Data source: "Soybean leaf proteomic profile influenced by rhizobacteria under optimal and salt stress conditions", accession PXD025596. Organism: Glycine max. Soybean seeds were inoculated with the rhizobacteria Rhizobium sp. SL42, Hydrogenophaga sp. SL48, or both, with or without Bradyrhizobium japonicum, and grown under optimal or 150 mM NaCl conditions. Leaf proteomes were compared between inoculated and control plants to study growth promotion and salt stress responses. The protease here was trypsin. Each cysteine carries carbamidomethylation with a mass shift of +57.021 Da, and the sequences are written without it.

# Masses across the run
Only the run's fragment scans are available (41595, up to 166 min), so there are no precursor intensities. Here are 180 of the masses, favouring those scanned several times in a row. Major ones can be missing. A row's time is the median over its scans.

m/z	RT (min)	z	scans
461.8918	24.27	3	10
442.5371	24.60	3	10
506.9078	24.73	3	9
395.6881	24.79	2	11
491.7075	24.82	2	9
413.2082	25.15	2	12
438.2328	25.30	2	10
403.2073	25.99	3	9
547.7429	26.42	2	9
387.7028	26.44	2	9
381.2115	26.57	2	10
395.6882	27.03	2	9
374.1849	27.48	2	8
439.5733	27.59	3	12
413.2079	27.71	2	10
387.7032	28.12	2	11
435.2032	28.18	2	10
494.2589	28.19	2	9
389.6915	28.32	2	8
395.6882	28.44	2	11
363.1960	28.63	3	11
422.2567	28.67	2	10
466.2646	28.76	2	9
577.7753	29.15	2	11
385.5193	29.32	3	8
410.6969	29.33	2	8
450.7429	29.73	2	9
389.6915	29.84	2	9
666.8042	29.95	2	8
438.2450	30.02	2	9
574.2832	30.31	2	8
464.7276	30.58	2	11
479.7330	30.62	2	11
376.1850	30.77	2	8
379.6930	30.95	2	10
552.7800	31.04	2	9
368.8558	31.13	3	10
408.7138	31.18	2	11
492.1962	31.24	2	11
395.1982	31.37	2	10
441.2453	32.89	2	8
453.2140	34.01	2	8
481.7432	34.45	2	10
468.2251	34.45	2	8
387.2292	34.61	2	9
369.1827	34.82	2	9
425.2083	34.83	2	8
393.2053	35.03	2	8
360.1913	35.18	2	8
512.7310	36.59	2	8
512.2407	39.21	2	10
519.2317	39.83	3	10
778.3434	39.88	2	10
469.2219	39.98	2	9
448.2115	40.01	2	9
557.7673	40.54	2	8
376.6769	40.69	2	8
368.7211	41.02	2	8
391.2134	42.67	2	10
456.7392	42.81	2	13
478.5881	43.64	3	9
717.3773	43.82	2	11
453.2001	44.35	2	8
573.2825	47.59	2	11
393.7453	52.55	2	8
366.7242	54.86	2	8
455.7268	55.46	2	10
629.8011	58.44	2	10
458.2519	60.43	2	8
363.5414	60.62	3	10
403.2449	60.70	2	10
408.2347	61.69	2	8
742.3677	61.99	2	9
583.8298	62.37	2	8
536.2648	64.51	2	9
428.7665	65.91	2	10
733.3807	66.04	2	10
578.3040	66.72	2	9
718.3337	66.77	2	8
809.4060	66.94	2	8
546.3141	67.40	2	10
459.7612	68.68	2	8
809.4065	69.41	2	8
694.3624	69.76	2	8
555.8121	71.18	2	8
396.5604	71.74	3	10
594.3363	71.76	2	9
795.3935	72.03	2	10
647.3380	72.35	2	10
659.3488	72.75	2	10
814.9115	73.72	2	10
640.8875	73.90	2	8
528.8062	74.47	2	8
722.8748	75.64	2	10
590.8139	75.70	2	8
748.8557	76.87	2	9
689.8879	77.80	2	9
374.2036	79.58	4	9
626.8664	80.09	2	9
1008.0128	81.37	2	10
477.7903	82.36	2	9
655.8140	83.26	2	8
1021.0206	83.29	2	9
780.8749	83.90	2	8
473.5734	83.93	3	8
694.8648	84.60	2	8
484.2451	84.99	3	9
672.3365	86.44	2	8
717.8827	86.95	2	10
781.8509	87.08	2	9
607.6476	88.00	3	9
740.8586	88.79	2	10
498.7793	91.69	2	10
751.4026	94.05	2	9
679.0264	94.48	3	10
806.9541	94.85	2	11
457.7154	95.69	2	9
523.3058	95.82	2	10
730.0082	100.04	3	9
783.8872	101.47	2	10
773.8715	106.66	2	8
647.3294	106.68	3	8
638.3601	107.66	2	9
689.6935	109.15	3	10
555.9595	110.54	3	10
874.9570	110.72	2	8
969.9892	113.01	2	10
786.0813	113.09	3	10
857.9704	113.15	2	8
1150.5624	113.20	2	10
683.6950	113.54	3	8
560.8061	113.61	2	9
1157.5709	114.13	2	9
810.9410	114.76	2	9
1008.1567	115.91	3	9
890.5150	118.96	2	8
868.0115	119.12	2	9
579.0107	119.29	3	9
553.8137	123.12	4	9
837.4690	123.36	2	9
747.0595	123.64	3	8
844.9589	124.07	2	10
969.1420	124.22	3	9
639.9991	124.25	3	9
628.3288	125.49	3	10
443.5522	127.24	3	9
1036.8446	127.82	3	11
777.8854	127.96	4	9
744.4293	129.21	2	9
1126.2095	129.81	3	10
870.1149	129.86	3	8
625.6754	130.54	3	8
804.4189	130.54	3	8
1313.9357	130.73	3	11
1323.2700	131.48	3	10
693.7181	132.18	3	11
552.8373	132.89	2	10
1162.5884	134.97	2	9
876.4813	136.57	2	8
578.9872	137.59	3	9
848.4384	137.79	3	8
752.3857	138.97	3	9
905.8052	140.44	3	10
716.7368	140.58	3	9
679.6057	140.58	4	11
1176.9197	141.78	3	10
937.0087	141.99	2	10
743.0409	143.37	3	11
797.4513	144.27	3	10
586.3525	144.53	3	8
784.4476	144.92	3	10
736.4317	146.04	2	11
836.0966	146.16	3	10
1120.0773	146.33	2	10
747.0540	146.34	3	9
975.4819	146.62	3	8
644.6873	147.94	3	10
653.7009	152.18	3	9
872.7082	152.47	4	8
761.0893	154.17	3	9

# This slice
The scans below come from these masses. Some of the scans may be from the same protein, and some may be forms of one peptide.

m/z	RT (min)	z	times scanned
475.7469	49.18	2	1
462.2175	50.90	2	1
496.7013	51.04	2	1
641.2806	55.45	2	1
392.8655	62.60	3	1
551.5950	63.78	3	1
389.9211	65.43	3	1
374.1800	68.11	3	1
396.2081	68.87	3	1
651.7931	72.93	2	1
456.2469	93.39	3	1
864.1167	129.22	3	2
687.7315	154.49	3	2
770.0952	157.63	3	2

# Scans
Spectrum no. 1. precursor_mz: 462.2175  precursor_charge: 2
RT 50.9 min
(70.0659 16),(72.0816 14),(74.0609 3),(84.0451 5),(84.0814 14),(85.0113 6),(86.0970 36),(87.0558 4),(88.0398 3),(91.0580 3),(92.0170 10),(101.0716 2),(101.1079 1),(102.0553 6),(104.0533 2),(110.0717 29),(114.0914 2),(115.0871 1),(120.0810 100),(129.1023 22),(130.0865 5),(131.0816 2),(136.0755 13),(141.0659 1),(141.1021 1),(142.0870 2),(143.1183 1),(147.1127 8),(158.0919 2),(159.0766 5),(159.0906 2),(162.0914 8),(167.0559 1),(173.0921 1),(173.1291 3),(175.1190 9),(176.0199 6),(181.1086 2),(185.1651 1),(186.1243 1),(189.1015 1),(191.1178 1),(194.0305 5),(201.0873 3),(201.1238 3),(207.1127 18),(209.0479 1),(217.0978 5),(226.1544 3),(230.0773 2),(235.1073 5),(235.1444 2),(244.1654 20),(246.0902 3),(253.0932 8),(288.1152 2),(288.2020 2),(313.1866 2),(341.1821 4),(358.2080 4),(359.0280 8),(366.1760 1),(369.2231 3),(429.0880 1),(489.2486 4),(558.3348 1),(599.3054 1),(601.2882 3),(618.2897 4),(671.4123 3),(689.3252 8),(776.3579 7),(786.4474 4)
Peaks accounted for: imm P at 70.0659, imm E-H2O at 84.0451, imm K-NH3 at 84.0814, imm N at 87.0558, imm K at 101.1079, imm E at 102.0553, imm M at 104.0533, imm F at 120.0810, y1-H2O at 129.1023, y1-NH3 at 130.0865, internal SA-CO at 131.0816, internal SA-H2O at 141.0659, y1 at 147.1127, internal SA at 159.0766, internal AE-CO at 173.0921, internal AE at 201.0873, a2 at 207.1127, b2-H2O at 217.0978, y2-H2O at 226.1544, b2 at 235.1073, y2 at 244.1654, internal MN at 246.0902, y3-NH3 at 341.1821, y3 at 358.2080, y4 at 489.2486, y5 at 618.2897, y6 at 689.3252, y7 at 776.3579
Proposed peptides:
  FSAEMNPK (confident)

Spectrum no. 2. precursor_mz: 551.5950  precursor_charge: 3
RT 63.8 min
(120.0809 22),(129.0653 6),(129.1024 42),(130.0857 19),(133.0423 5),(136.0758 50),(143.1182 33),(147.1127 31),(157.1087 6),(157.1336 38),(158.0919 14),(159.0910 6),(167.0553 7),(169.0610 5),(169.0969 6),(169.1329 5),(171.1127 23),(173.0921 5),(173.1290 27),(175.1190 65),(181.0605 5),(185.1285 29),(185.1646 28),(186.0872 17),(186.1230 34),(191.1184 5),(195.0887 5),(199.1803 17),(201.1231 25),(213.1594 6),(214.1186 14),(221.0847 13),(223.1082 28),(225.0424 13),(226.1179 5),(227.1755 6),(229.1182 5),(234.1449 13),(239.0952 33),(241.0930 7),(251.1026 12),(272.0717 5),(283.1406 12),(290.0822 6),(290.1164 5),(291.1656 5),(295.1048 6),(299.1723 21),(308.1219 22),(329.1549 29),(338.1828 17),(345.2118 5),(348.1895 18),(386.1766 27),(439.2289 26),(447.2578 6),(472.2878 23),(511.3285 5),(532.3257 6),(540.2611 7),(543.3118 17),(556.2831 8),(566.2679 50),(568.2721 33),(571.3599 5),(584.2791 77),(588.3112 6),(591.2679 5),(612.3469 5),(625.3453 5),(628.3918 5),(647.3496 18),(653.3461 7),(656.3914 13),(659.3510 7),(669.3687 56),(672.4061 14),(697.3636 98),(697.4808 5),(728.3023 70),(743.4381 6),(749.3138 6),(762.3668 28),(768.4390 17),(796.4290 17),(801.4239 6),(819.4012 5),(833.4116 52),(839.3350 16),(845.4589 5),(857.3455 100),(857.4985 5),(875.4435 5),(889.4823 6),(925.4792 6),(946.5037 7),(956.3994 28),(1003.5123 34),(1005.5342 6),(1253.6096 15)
Peaks accounted for: imm C(cam) at 133.0423, imm Y at 136.0758, y1-H2O at 157.1087, y1-NH3 at 158.0919, y1 at 175.1190, b3 at 329.1549, y2 at 338.1828, b4 at 386.1766, y3 at 439.2289, a6 at 556.2831, b6-H2O at 566.2679, y4 at 568.2721, b6 at 584.2791, a7 at 669.3687, b7 at 697.3636, y5 at 728.3023, a8 at 768.4390, b8 at 796.4290, y6-H2O at 839.3350, y6 at 857.3455, b9 at 925.4792
Proposed peptides:
  RGDGPTLVECETYR (confident)
Likely co-fragmented peptide: RPFAAIVGGSK [z=2] - y1 at 147.1127, y2 at 234.1449, y3 at 291.1656, y4 at 348.1895, y5 at 447.2578, b6 at 656.3914

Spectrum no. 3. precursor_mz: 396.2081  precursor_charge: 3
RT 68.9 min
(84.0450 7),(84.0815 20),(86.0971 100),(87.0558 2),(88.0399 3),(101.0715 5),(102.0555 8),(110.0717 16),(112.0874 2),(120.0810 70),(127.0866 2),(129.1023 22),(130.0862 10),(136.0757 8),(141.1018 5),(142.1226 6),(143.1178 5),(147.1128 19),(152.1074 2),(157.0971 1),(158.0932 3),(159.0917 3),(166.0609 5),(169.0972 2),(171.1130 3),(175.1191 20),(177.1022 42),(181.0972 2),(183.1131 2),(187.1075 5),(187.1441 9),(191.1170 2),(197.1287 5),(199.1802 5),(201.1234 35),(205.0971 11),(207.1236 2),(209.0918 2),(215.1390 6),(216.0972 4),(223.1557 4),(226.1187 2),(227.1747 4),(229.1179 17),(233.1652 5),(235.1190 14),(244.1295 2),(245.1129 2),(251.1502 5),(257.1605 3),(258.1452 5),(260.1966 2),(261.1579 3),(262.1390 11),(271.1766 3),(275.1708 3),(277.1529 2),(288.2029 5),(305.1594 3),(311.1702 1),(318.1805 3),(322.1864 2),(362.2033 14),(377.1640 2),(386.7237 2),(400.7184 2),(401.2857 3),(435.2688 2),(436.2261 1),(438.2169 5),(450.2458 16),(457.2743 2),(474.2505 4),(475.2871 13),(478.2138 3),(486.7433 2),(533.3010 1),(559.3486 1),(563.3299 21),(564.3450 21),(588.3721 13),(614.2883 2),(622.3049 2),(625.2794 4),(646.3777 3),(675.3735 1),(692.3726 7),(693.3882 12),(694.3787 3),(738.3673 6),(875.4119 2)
Peaks accounted for: imm K-NH3 at 84.0815, imm L/I at 86.0971, imm D at 88.0399, imm H at 110.0717, imm F at 120.0810, y1-H2O at 129.1023, y1-NH3 at 130.0862, y1 at 147.1128, a2 at 187.1441, b2-H2O at 197.1287, b2 at 215.1390, y2-H2O at 244.1295, y2-NH3 at 245.1129, y2 at 262.1390, y3 at 377.1640, y7(2+) at 438.2169, y4 at 478.2138, y8(2+) at 486.7433, y5 at 625.2794, y6 at 738.3673
Proposed peptides:
  ITPHLFTDDK (confident)

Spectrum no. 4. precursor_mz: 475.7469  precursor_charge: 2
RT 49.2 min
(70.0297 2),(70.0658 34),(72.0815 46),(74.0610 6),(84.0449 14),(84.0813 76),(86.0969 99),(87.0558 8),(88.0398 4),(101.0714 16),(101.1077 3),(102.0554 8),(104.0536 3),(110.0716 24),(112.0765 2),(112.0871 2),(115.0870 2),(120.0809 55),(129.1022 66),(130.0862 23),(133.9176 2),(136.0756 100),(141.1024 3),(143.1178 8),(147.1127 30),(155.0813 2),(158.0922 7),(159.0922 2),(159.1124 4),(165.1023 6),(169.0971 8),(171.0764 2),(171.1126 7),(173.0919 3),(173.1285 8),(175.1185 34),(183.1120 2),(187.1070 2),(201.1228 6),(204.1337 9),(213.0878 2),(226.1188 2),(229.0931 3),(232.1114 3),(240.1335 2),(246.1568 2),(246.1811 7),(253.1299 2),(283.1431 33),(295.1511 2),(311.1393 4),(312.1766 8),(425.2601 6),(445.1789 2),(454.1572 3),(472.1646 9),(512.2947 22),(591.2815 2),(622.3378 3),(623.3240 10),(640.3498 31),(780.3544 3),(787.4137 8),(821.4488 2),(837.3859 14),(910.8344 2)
Peaks accounted for: imm Q-NH3 at 84.0449, imm L/I at 86.0969, imm Q at 101.0714, imm H at 110.0716, imm R-NH3 at 112.0871, imm F at 120.0809, imm Y at 136.0756, y1-NH3 at 158.0922, internal SI-CO at 173.1285, y1 at 175.1185, internal SI-H2O at 183.1120, internal SI at 201.1228, a2 at 283.1431, y2-NH3 at 295.1511, b2 at 311.1393, y2 at 312.1766, y3 at 425.2601, y4 at 512.2947, y5-H2O at 622.3378, y5-NH3 at 623.3240, y5 at 640.3498, y6 at 787.4137
Proposed peptides:
  YFQSIHR (confident)

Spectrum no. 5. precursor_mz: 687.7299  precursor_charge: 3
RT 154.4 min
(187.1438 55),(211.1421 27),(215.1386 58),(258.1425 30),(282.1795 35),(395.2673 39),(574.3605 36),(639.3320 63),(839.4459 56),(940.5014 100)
Peaks accounted for: a2 at 187.1438, internal IP at 211.1421, b2 at 215.1386, internal SVA at 258.1425, internal AIP at 282.1795, internal AIPL at 395.2673, y5 at 639.3320, y7 at 839.4459, y8 at 940.5014
Proposed peptides:
  ITSVAIPLALAATSIYMIGR (possible)

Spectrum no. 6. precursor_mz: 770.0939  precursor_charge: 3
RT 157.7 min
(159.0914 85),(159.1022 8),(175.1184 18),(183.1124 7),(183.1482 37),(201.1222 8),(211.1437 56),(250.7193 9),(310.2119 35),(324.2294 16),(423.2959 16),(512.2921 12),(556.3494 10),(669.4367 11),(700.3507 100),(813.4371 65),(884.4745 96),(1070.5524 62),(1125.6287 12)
Peaks accounted for: imm W at 159.0914, y1 at 175.1184, a2 at 183.1482, b2 at 211.1437, internal PIV at 310.2119, b3 at 324.2294, b4 at 423.2959, y4 at 512.2921, internal PIVFV at 556.3494, b6 at 669.4367, y6 at 700.3507, y7 at 813.4371, y8 at 884.4745, y9 at 1070.5524, b10 at 1125.6287
Proposed peptides:
  LPIVFVVENNLWAIGMSHLR (confident)

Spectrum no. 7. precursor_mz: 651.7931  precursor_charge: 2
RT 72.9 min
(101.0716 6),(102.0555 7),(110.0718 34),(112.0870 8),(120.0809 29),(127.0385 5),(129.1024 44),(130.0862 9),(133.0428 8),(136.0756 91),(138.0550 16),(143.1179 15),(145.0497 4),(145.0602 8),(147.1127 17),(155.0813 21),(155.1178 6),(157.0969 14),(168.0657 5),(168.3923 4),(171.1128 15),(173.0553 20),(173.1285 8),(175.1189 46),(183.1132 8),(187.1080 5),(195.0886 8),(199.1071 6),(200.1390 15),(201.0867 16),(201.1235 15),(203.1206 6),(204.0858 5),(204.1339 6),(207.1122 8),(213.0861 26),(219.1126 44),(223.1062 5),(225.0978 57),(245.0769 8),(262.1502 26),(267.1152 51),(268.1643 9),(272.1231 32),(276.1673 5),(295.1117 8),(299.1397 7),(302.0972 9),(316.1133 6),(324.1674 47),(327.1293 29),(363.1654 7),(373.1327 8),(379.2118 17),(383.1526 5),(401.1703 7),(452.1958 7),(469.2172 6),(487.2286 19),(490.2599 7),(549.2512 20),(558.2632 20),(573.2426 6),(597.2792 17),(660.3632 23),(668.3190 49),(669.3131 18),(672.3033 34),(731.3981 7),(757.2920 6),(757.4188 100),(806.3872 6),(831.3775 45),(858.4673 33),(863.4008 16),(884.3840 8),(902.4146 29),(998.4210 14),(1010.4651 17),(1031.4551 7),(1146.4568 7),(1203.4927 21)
Peaks accounted for: imm Q at 101.0716, imm E at 102.0555, imm R-NH3 at 112.0870, a2 at 129.1024, imm Y at 136.0756, b2 at 157.0969, y1 at 175.1189, b3 at 272.1231, internal GDE at 302.0972, internal DEA at 316.1133, internal YAQ at 363.1654, internal GDEA at 373.1327, b4-H2O at 383.1526, b4 at 401.1703, y3-NH3 at 452.1958, y3 at 469.2172, y4 at 597.2792, y5 at 668.3190, y6 at 831.3775, y7 at 902.4146, y8 at 1031.4551, y10 at 1203.4927
Proposed peptides:
  VGDEAYAQYMR (confident)
Likely co-fragmented peptide: SHVYANPDNVTPGIVESR [z=3] - b2 at 225.0978, y2 at 262.1502, b3 at 324.1674, b4 at 487.2286, y4 at 490.2599, b5 at 558.2632, y6 at 660.3632, b6 at 672.3033, y7 at 757.4188, y8 at 858.4673, b8 at 884.3840

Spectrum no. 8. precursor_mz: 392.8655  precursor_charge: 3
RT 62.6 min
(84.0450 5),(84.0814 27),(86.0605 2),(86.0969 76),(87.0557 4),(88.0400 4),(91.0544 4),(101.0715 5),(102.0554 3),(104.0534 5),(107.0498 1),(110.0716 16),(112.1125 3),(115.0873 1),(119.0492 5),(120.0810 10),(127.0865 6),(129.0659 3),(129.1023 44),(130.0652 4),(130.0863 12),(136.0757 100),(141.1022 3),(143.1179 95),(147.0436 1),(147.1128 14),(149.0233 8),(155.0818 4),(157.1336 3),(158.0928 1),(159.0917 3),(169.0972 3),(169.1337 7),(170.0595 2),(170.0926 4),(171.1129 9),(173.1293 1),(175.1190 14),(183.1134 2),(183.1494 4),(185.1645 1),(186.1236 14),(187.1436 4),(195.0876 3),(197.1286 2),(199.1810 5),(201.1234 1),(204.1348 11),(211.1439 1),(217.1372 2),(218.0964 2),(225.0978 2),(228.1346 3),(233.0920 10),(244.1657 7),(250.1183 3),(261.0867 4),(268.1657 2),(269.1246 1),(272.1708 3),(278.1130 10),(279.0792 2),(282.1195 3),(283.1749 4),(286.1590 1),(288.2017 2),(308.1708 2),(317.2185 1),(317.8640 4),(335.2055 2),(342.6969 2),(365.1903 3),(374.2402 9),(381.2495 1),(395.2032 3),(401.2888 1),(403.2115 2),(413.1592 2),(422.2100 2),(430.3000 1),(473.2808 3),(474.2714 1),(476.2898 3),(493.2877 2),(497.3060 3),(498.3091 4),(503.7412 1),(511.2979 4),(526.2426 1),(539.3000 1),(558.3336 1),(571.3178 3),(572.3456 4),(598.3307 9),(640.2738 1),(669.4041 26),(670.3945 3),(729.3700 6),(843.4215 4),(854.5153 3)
Peaks accounted for: imm K-NH3 at 84.0814, imm L/I at 86.0969, imm N at 87.0557, imm M at 104.0534, imm H at 110.0716, y1-H2O at 129.1023, y1-NH3 at 130.0863, imm Y at 136.0757, a2 at 143.1179, y1 at 147.1128, b2 at 171.1129, y2-H2O at 186.1236, internal HG at 195.0876, y2 at 204.1348, internal SH at 225.0978, internal GIG at 228.1346, internal YN-CO at 250.1183, internal YN at 278.1130, internal SHG at 282.1195, internal HGI at 308.1708, y3 at 317.2185, y7(2+) at 365.1903, y4 at 374.2402, internal SHGI at 395.2032, internal MSHG at 413.1592, y8(2+) at 422.2100, y9(2+) at 503.7412, y5 at 511.2979, y6 at 598.3307, y7 at 729.3700, y8 at 843.4215
Proposed peptides:
  GIYNMSHGIGK (confident)

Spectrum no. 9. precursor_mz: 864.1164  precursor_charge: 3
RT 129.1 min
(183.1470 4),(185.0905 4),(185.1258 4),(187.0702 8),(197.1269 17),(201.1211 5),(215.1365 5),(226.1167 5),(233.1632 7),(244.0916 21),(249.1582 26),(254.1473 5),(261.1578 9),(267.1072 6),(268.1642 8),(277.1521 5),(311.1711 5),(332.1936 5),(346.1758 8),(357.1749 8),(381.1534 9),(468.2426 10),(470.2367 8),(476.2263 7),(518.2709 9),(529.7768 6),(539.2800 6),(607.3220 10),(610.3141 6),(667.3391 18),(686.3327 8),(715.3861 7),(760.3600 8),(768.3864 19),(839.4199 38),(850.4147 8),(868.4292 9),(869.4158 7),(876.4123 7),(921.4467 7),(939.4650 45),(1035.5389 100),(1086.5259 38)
Peaks accounted for: internal GE at 187.0702, internal PV at 197.1269, internal FI-CO at 233.1632, internal GEG at 244.0916, internal FI at 261.1578, b2 at 267.1072, internal GIP at 268.1642, internal AFI at 332.1936, internal IGEG at 357.1749, b3 at 381.1534, y4 at 468.2426, b9(2+) at 470.2367, b4-H2O at 476.2263, y11(2+) at 518.2709, y5 at 539.2800, b5 at 607.3220, y6 at 610.3141, y7 at 667.3391, y8 at 768.3864, y9 at 839.4199, b8-H2O at 850.4147, b8 at 868.4292, b9-H2O at 921.4467, b9 at 939.4650, y11 at 1035.5389, b10 at 1086.5259
Proposed peptides:
  EHNLLGGFAFIGEGIPVATGAAFSSK (confident)

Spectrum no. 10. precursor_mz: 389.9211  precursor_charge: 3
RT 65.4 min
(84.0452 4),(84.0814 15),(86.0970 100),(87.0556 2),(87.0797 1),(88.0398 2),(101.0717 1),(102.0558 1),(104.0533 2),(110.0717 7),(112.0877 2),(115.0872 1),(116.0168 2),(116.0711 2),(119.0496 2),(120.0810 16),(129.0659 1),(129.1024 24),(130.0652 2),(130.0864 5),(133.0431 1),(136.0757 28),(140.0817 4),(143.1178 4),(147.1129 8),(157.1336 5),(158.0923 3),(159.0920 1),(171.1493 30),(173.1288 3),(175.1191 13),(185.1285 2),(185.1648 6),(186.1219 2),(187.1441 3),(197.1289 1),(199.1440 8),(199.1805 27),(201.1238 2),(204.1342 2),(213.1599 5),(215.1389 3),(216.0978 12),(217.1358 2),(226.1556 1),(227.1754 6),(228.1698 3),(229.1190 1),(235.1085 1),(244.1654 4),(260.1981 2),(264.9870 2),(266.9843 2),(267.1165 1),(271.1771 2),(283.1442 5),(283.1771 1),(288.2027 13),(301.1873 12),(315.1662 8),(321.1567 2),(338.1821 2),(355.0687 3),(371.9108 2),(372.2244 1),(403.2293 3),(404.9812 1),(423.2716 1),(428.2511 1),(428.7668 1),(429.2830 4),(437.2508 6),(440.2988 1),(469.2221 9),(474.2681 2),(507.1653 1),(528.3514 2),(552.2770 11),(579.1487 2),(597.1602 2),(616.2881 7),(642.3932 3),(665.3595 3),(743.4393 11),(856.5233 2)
Peaks accounted for: imm K-NH3 at 84.0814, imm L/I at 86.0970, imm N at 87.0556, y1-H2O at 129.1024, y1-NH3 at 130.0864, y1 at 147.1129, a2 at 171.1493, y2-H2O at 186.1219, b2 at 199.1440, y2 at 204.1342, y3-H2O at 283.1771, y3 at 301.1873, internal TNV at 315.1662, y7(2+) at 372.2244, internal ITNV at 428.2511, y8(2+) at 428.7668, y4 at 429.2830, y5 at 528.3514, y6 at 642.3932, y7 at 743.4393, y8 at 856.5233
Proposed peptides:
  VVLITNVKPGK (confident)

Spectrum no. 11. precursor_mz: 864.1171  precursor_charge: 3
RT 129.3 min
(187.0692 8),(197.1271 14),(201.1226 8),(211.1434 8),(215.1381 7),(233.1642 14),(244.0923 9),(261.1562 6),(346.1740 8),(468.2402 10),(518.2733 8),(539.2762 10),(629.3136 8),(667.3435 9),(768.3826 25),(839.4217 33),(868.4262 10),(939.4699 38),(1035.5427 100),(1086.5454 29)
Same precursor as scan 9 and at about the same time. Shared peaks include that scan's b10, y4, y5, y7, y8, y9, y11 and y11(2+).
Peaks accounted for: internal GE at 187.0692, internal PV at 197.1271, internal IP at 211.1434, internal FI-CO at 233.1642, internal GEG at 244.0923, internal FI at 261.1562, y4 at 468.2402, y11(2+) at 518.2733, y5 at 539.2762, y7 at 667.3435, y8 at 768.3826, y9 at 839.4217, b8 at 868.4262, b9 at 939.4699, y11 at 1035.5427, b10 at 1086.5454
Proposed peptides:
  EHNLLGGFAFIGEGIPVATGAAFSSK (probable)

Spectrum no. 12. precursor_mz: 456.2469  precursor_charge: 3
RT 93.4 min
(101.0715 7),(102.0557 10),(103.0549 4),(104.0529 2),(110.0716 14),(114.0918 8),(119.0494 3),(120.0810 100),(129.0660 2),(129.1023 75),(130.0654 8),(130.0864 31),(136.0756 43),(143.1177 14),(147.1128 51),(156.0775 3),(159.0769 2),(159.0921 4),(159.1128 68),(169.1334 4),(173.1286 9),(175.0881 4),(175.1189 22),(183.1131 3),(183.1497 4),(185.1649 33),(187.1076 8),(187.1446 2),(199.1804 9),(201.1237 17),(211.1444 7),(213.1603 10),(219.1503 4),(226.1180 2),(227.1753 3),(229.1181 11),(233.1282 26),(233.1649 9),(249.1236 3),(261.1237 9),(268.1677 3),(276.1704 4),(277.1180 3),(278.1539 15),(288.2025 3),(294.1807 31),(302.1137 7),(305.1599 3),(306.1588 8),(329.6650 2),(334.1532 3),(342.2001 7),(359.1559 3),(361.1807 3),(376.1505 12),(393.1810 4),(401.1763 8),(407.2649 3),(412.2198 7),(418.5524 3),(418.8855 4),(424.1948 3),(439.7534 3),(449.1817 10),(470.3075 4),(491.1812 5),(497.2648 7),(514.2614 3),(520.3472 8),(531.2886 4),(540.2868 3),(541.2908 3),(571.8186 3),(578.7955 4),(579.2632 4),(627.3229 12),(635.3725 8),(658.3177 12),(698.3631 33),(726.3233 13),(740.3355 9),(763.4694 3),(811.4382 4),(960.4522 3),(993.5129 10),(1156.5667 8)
Peaks accounted for: imm F at 120.0810, y1-H2O at 129.1023, y1-NH3 at 130.0864, imm Y at 136.0756, y1 at 147.1128, a2 at 183.1497, b2 at 211.1444, y2-H2O at 276.1704, y2 at 294.1807, internal DLL at 342.2001, internal DDK at 359.1559, internal PYD at 376.1505, y3 at 407.2649, y10(3+) at 418.5524, y10(3+) iso1 at 418.8855, b7(2+) at 424.1948, y7(2+) at 439.7534, y8(2+) at 497.2648, y4 at 520.3472, y9(2+) at 578.7955, y10(2+) at 627.3229, y5 at 635.3725, y6 at 763.4694, y8 at 993.5129
Proposed peptides:
  LPYDDKDLLFK (confident)

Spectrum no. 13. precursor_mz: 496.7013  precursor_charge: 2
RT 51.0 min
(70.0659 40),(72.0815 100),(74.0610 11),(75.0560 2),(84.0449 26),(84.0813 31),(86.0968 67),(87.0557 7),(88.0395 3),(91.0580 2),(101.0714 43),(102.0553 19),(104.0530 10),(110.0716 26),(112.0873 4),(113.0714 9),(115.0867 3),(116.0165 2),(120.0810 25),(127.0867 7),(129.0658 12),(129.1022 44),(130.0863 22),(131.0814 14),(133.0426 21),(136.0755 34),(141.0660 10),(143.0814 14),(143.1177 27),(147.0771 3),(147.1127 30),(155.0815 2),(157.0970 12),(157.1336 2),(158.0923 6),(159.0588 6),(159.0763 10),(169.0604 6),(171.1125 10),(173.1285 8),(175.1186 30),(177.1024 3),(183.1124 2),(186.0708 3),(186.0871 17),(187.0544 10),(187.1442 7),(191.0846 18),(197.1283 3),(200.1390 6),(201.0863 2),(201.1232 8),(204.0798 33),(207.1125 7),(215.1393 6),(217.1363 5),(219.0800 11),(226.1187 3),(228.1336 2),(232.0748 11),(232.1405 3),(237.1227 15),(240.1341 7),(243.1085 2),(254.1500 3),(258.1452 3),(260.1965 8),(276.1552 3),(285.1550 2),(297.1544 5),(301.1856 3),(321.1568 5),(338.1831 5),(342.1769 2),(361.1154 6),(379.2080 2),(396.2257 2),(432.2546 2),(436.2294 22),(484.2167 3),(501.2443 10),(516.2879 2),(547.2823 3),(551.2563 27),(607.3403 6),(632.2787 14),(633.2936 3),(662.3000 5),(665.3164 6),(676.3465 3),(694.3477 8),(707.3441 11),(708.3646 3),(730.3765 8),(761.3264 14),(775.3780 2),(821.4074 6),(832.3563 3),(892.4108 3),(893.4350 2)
Peaks accounted for: imm E-H2O at 84.0449, imm E at 102.0553, imm M at 104.0530, imm R-NH3 at 112.0873, a1 at 133.0426, imm Y at 136.0755, y1-NH3 at 158.0923, y1 at 175.1186, a2 at 204.0798, b2 at 232.0748, y2-NH3 at 321.1568, y2 at 338.1831, b3 at 361.1154, y3-NH3 at 484.2167, y3 at 501.2443, y4 at 632.2787, y5 at 761.3264, y6 at 832.3563
Proposed peptides:
  CAEMYYR (confident)

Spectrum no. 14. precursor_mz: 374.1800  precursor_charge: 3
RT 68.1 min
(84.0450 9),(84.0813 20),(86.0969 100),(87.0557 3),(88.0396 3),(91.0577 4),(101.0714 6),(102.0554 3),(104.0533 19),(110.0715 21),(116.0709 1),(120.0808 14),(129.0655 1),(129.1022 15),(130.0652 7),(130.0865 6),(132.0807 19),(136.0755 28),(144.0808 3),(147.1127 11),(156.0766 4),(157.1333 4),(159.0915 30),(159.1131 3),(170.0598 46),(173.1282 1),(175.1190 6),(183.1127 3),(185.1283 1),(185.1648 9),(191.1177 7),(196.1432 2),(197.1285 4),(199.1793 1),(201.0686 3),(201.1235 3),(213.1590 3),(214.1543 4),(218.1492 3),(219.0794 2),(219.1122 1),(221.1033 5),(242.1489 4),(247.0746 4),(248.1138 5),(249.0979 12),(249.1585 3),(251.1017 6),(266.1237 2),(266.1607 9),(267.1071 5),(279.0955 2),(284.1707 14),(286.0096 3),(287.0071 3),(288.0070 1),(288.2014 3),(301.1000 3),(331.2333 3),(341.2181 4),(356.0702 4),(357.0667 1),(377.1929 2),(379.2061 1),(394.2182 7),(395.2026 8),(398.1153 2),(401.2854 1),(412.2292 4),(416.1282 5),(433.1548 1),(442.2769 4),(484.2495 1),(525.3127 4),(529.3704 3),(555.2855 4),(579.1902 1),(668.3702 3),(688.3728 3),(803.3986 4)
Peaks accounted for: imm Q-NH3 at 84.0450, imm K-NH3 at 84.0813, imm L/I at 86.0969, imm D at 88.0396, imm Q at 101.0714, imm M at 104.0533, imm H at 110.0715, y1-H2O at 129.1022, y1-NH3 at 130.0865, imm Y at 136.0755, y1 at 147.1127, imm W at 159.0915, internal IQ-CO at 214.1543, internal MD-CO at 219.0794, internal IQ at 242.1489, internal MD at 247.0746, internal DY-CO at 251.1017, internal QH at 266.1237, y2-H2O at 266.1607, internal DY at 279.0955, y2 at 284.1707, internal IQH at 379.2061, y3-H2O at 394.2182, y3-NH3 at 395.2026, y3 at 412.2292, b3 at 433.1548, y4 at 525.3127, y5 at 688.3728, y6 at 803.3986
Proposed peptides:
  WMDYIQHK (confident)

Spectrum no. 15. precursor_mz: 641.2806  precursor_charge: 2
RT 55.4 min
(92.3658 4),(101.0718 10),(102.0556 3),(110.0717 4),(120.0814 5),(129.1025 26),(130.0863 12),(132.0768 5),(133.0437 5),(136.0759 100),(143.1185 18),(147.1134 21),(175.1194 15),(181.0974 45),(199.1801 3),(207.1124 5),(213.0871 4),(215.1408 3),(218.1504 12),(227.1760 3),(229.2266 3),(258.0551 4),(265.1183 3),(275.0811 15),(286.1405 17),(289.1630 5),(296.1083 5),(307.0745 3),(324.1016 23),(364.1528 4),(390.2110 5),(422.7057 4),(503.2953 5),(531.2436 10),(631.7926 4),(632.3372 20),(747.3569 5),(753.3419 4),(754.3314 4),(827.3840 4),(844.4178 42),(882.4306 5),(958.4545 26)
Peaks accounted for: imm E at 102.0556, imm C(cam) at 133.0437, imm Y at 136.0759, y1 at 175.1194, internal PD at 213.0871, internal LT at 215.1408, internal CN at 275.0811, y2 at 289.1630, a2 at 296.1083, b2 at 324.1016, y3 at 390.2110, y4 at 503.2953, y5 at 632.3372, y6 at 747.3569, y7-NH3 at 827.3840, y7 at 844.4178, y8 at 958.4545
Proposed peptides:
  YCNPDELTNR (confident)

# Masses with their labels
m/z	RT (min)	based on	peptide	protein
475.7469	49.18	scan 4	YFQSIHR	Uncharacterized protein (I1LKU8)
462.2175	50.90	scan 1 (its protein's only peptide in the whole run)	FSAEMNPK	Small ribosomal subunit protein cS22 (I1NCR2) (rests on one peptide)
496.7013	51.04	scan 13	CAEMYYR	Pyruvate dehydrogenase E1 component subunit alpha (I1KHP5)
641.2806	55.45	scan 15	YCNPDELTNR	tRNA-binding domain-containing protein (I1KB73)
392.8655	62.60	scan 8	GIYNMSHGIGK	Uncharacterized protein (I1LKU8)
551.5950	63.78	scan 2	RGDGPTLVECETYR	Pyruvate dehydrogenase E1 component subunit alpha (I1KHP5)
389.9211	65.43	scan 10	VVLITNVKPGK	tRNA-binding domain-containing protein (I1KB73)
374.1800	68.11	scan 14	WMDYIQHK	tRNA-binding domain-containing protein (I1KB73)
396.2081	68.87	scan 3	ITPHLFTDDK	tRNA-binding domain-containing protein (I1KB73)
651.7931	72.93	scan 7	VGDEAYAQYMR	Fungal lipase-type domain-containing protein (C6TNI2)
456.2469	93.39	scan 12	LPYDDKDLLFK	Fungal lipase-type domain-containing protein (C6TNI2)
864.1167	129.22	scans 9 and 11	EHNLLGGFAFIGEGIPVATGAAFSSK	Pyruvate dehydrogenase E1 component subunit alpha (I1KHP5)
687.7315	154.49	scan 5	ITSVAIPLALAATSIYMIGR (uncertain)	Uncharacterized protein (I1LKU8), if the peptide is right
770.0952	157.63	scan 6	LPIVFVVENNLWAIGMSHLR	Pyruvate dehydrogenase E1 component subunit alpha (I1KHP5)

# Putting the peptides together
- Scans 2, 6, 9, 11 and 13: 4 peptides of Pyruvate dehydrogenase E1 component subunit alpha (LOC100793091, I1KHP5). These scans cover residues 104-110, 185-210, 251-270 and 312-325 of its 432 residues.
- Scans 3, 10, 14 and 15: 4 peptides of tRNA-binding domain-containing protein (LOC100779769, I1KB73). These scans cover residues 129-136, 274-283, 285-295 and 354-363 of its 390 residues.
- Scans 4 and 8: 2 peptides of Uncharacterized protein (LOC100305574, I1LKU8). These scans cover residues 18-24 and 55-65 of its 67 residues. Scan 5 may belong here too.
- Scans 7 and 12: 2 peptides of Fungal lipase-type domain-containing protein (LOC100795779, C6TNI2). These scans cover residues 335-345 and 368-378 of its 477 residues.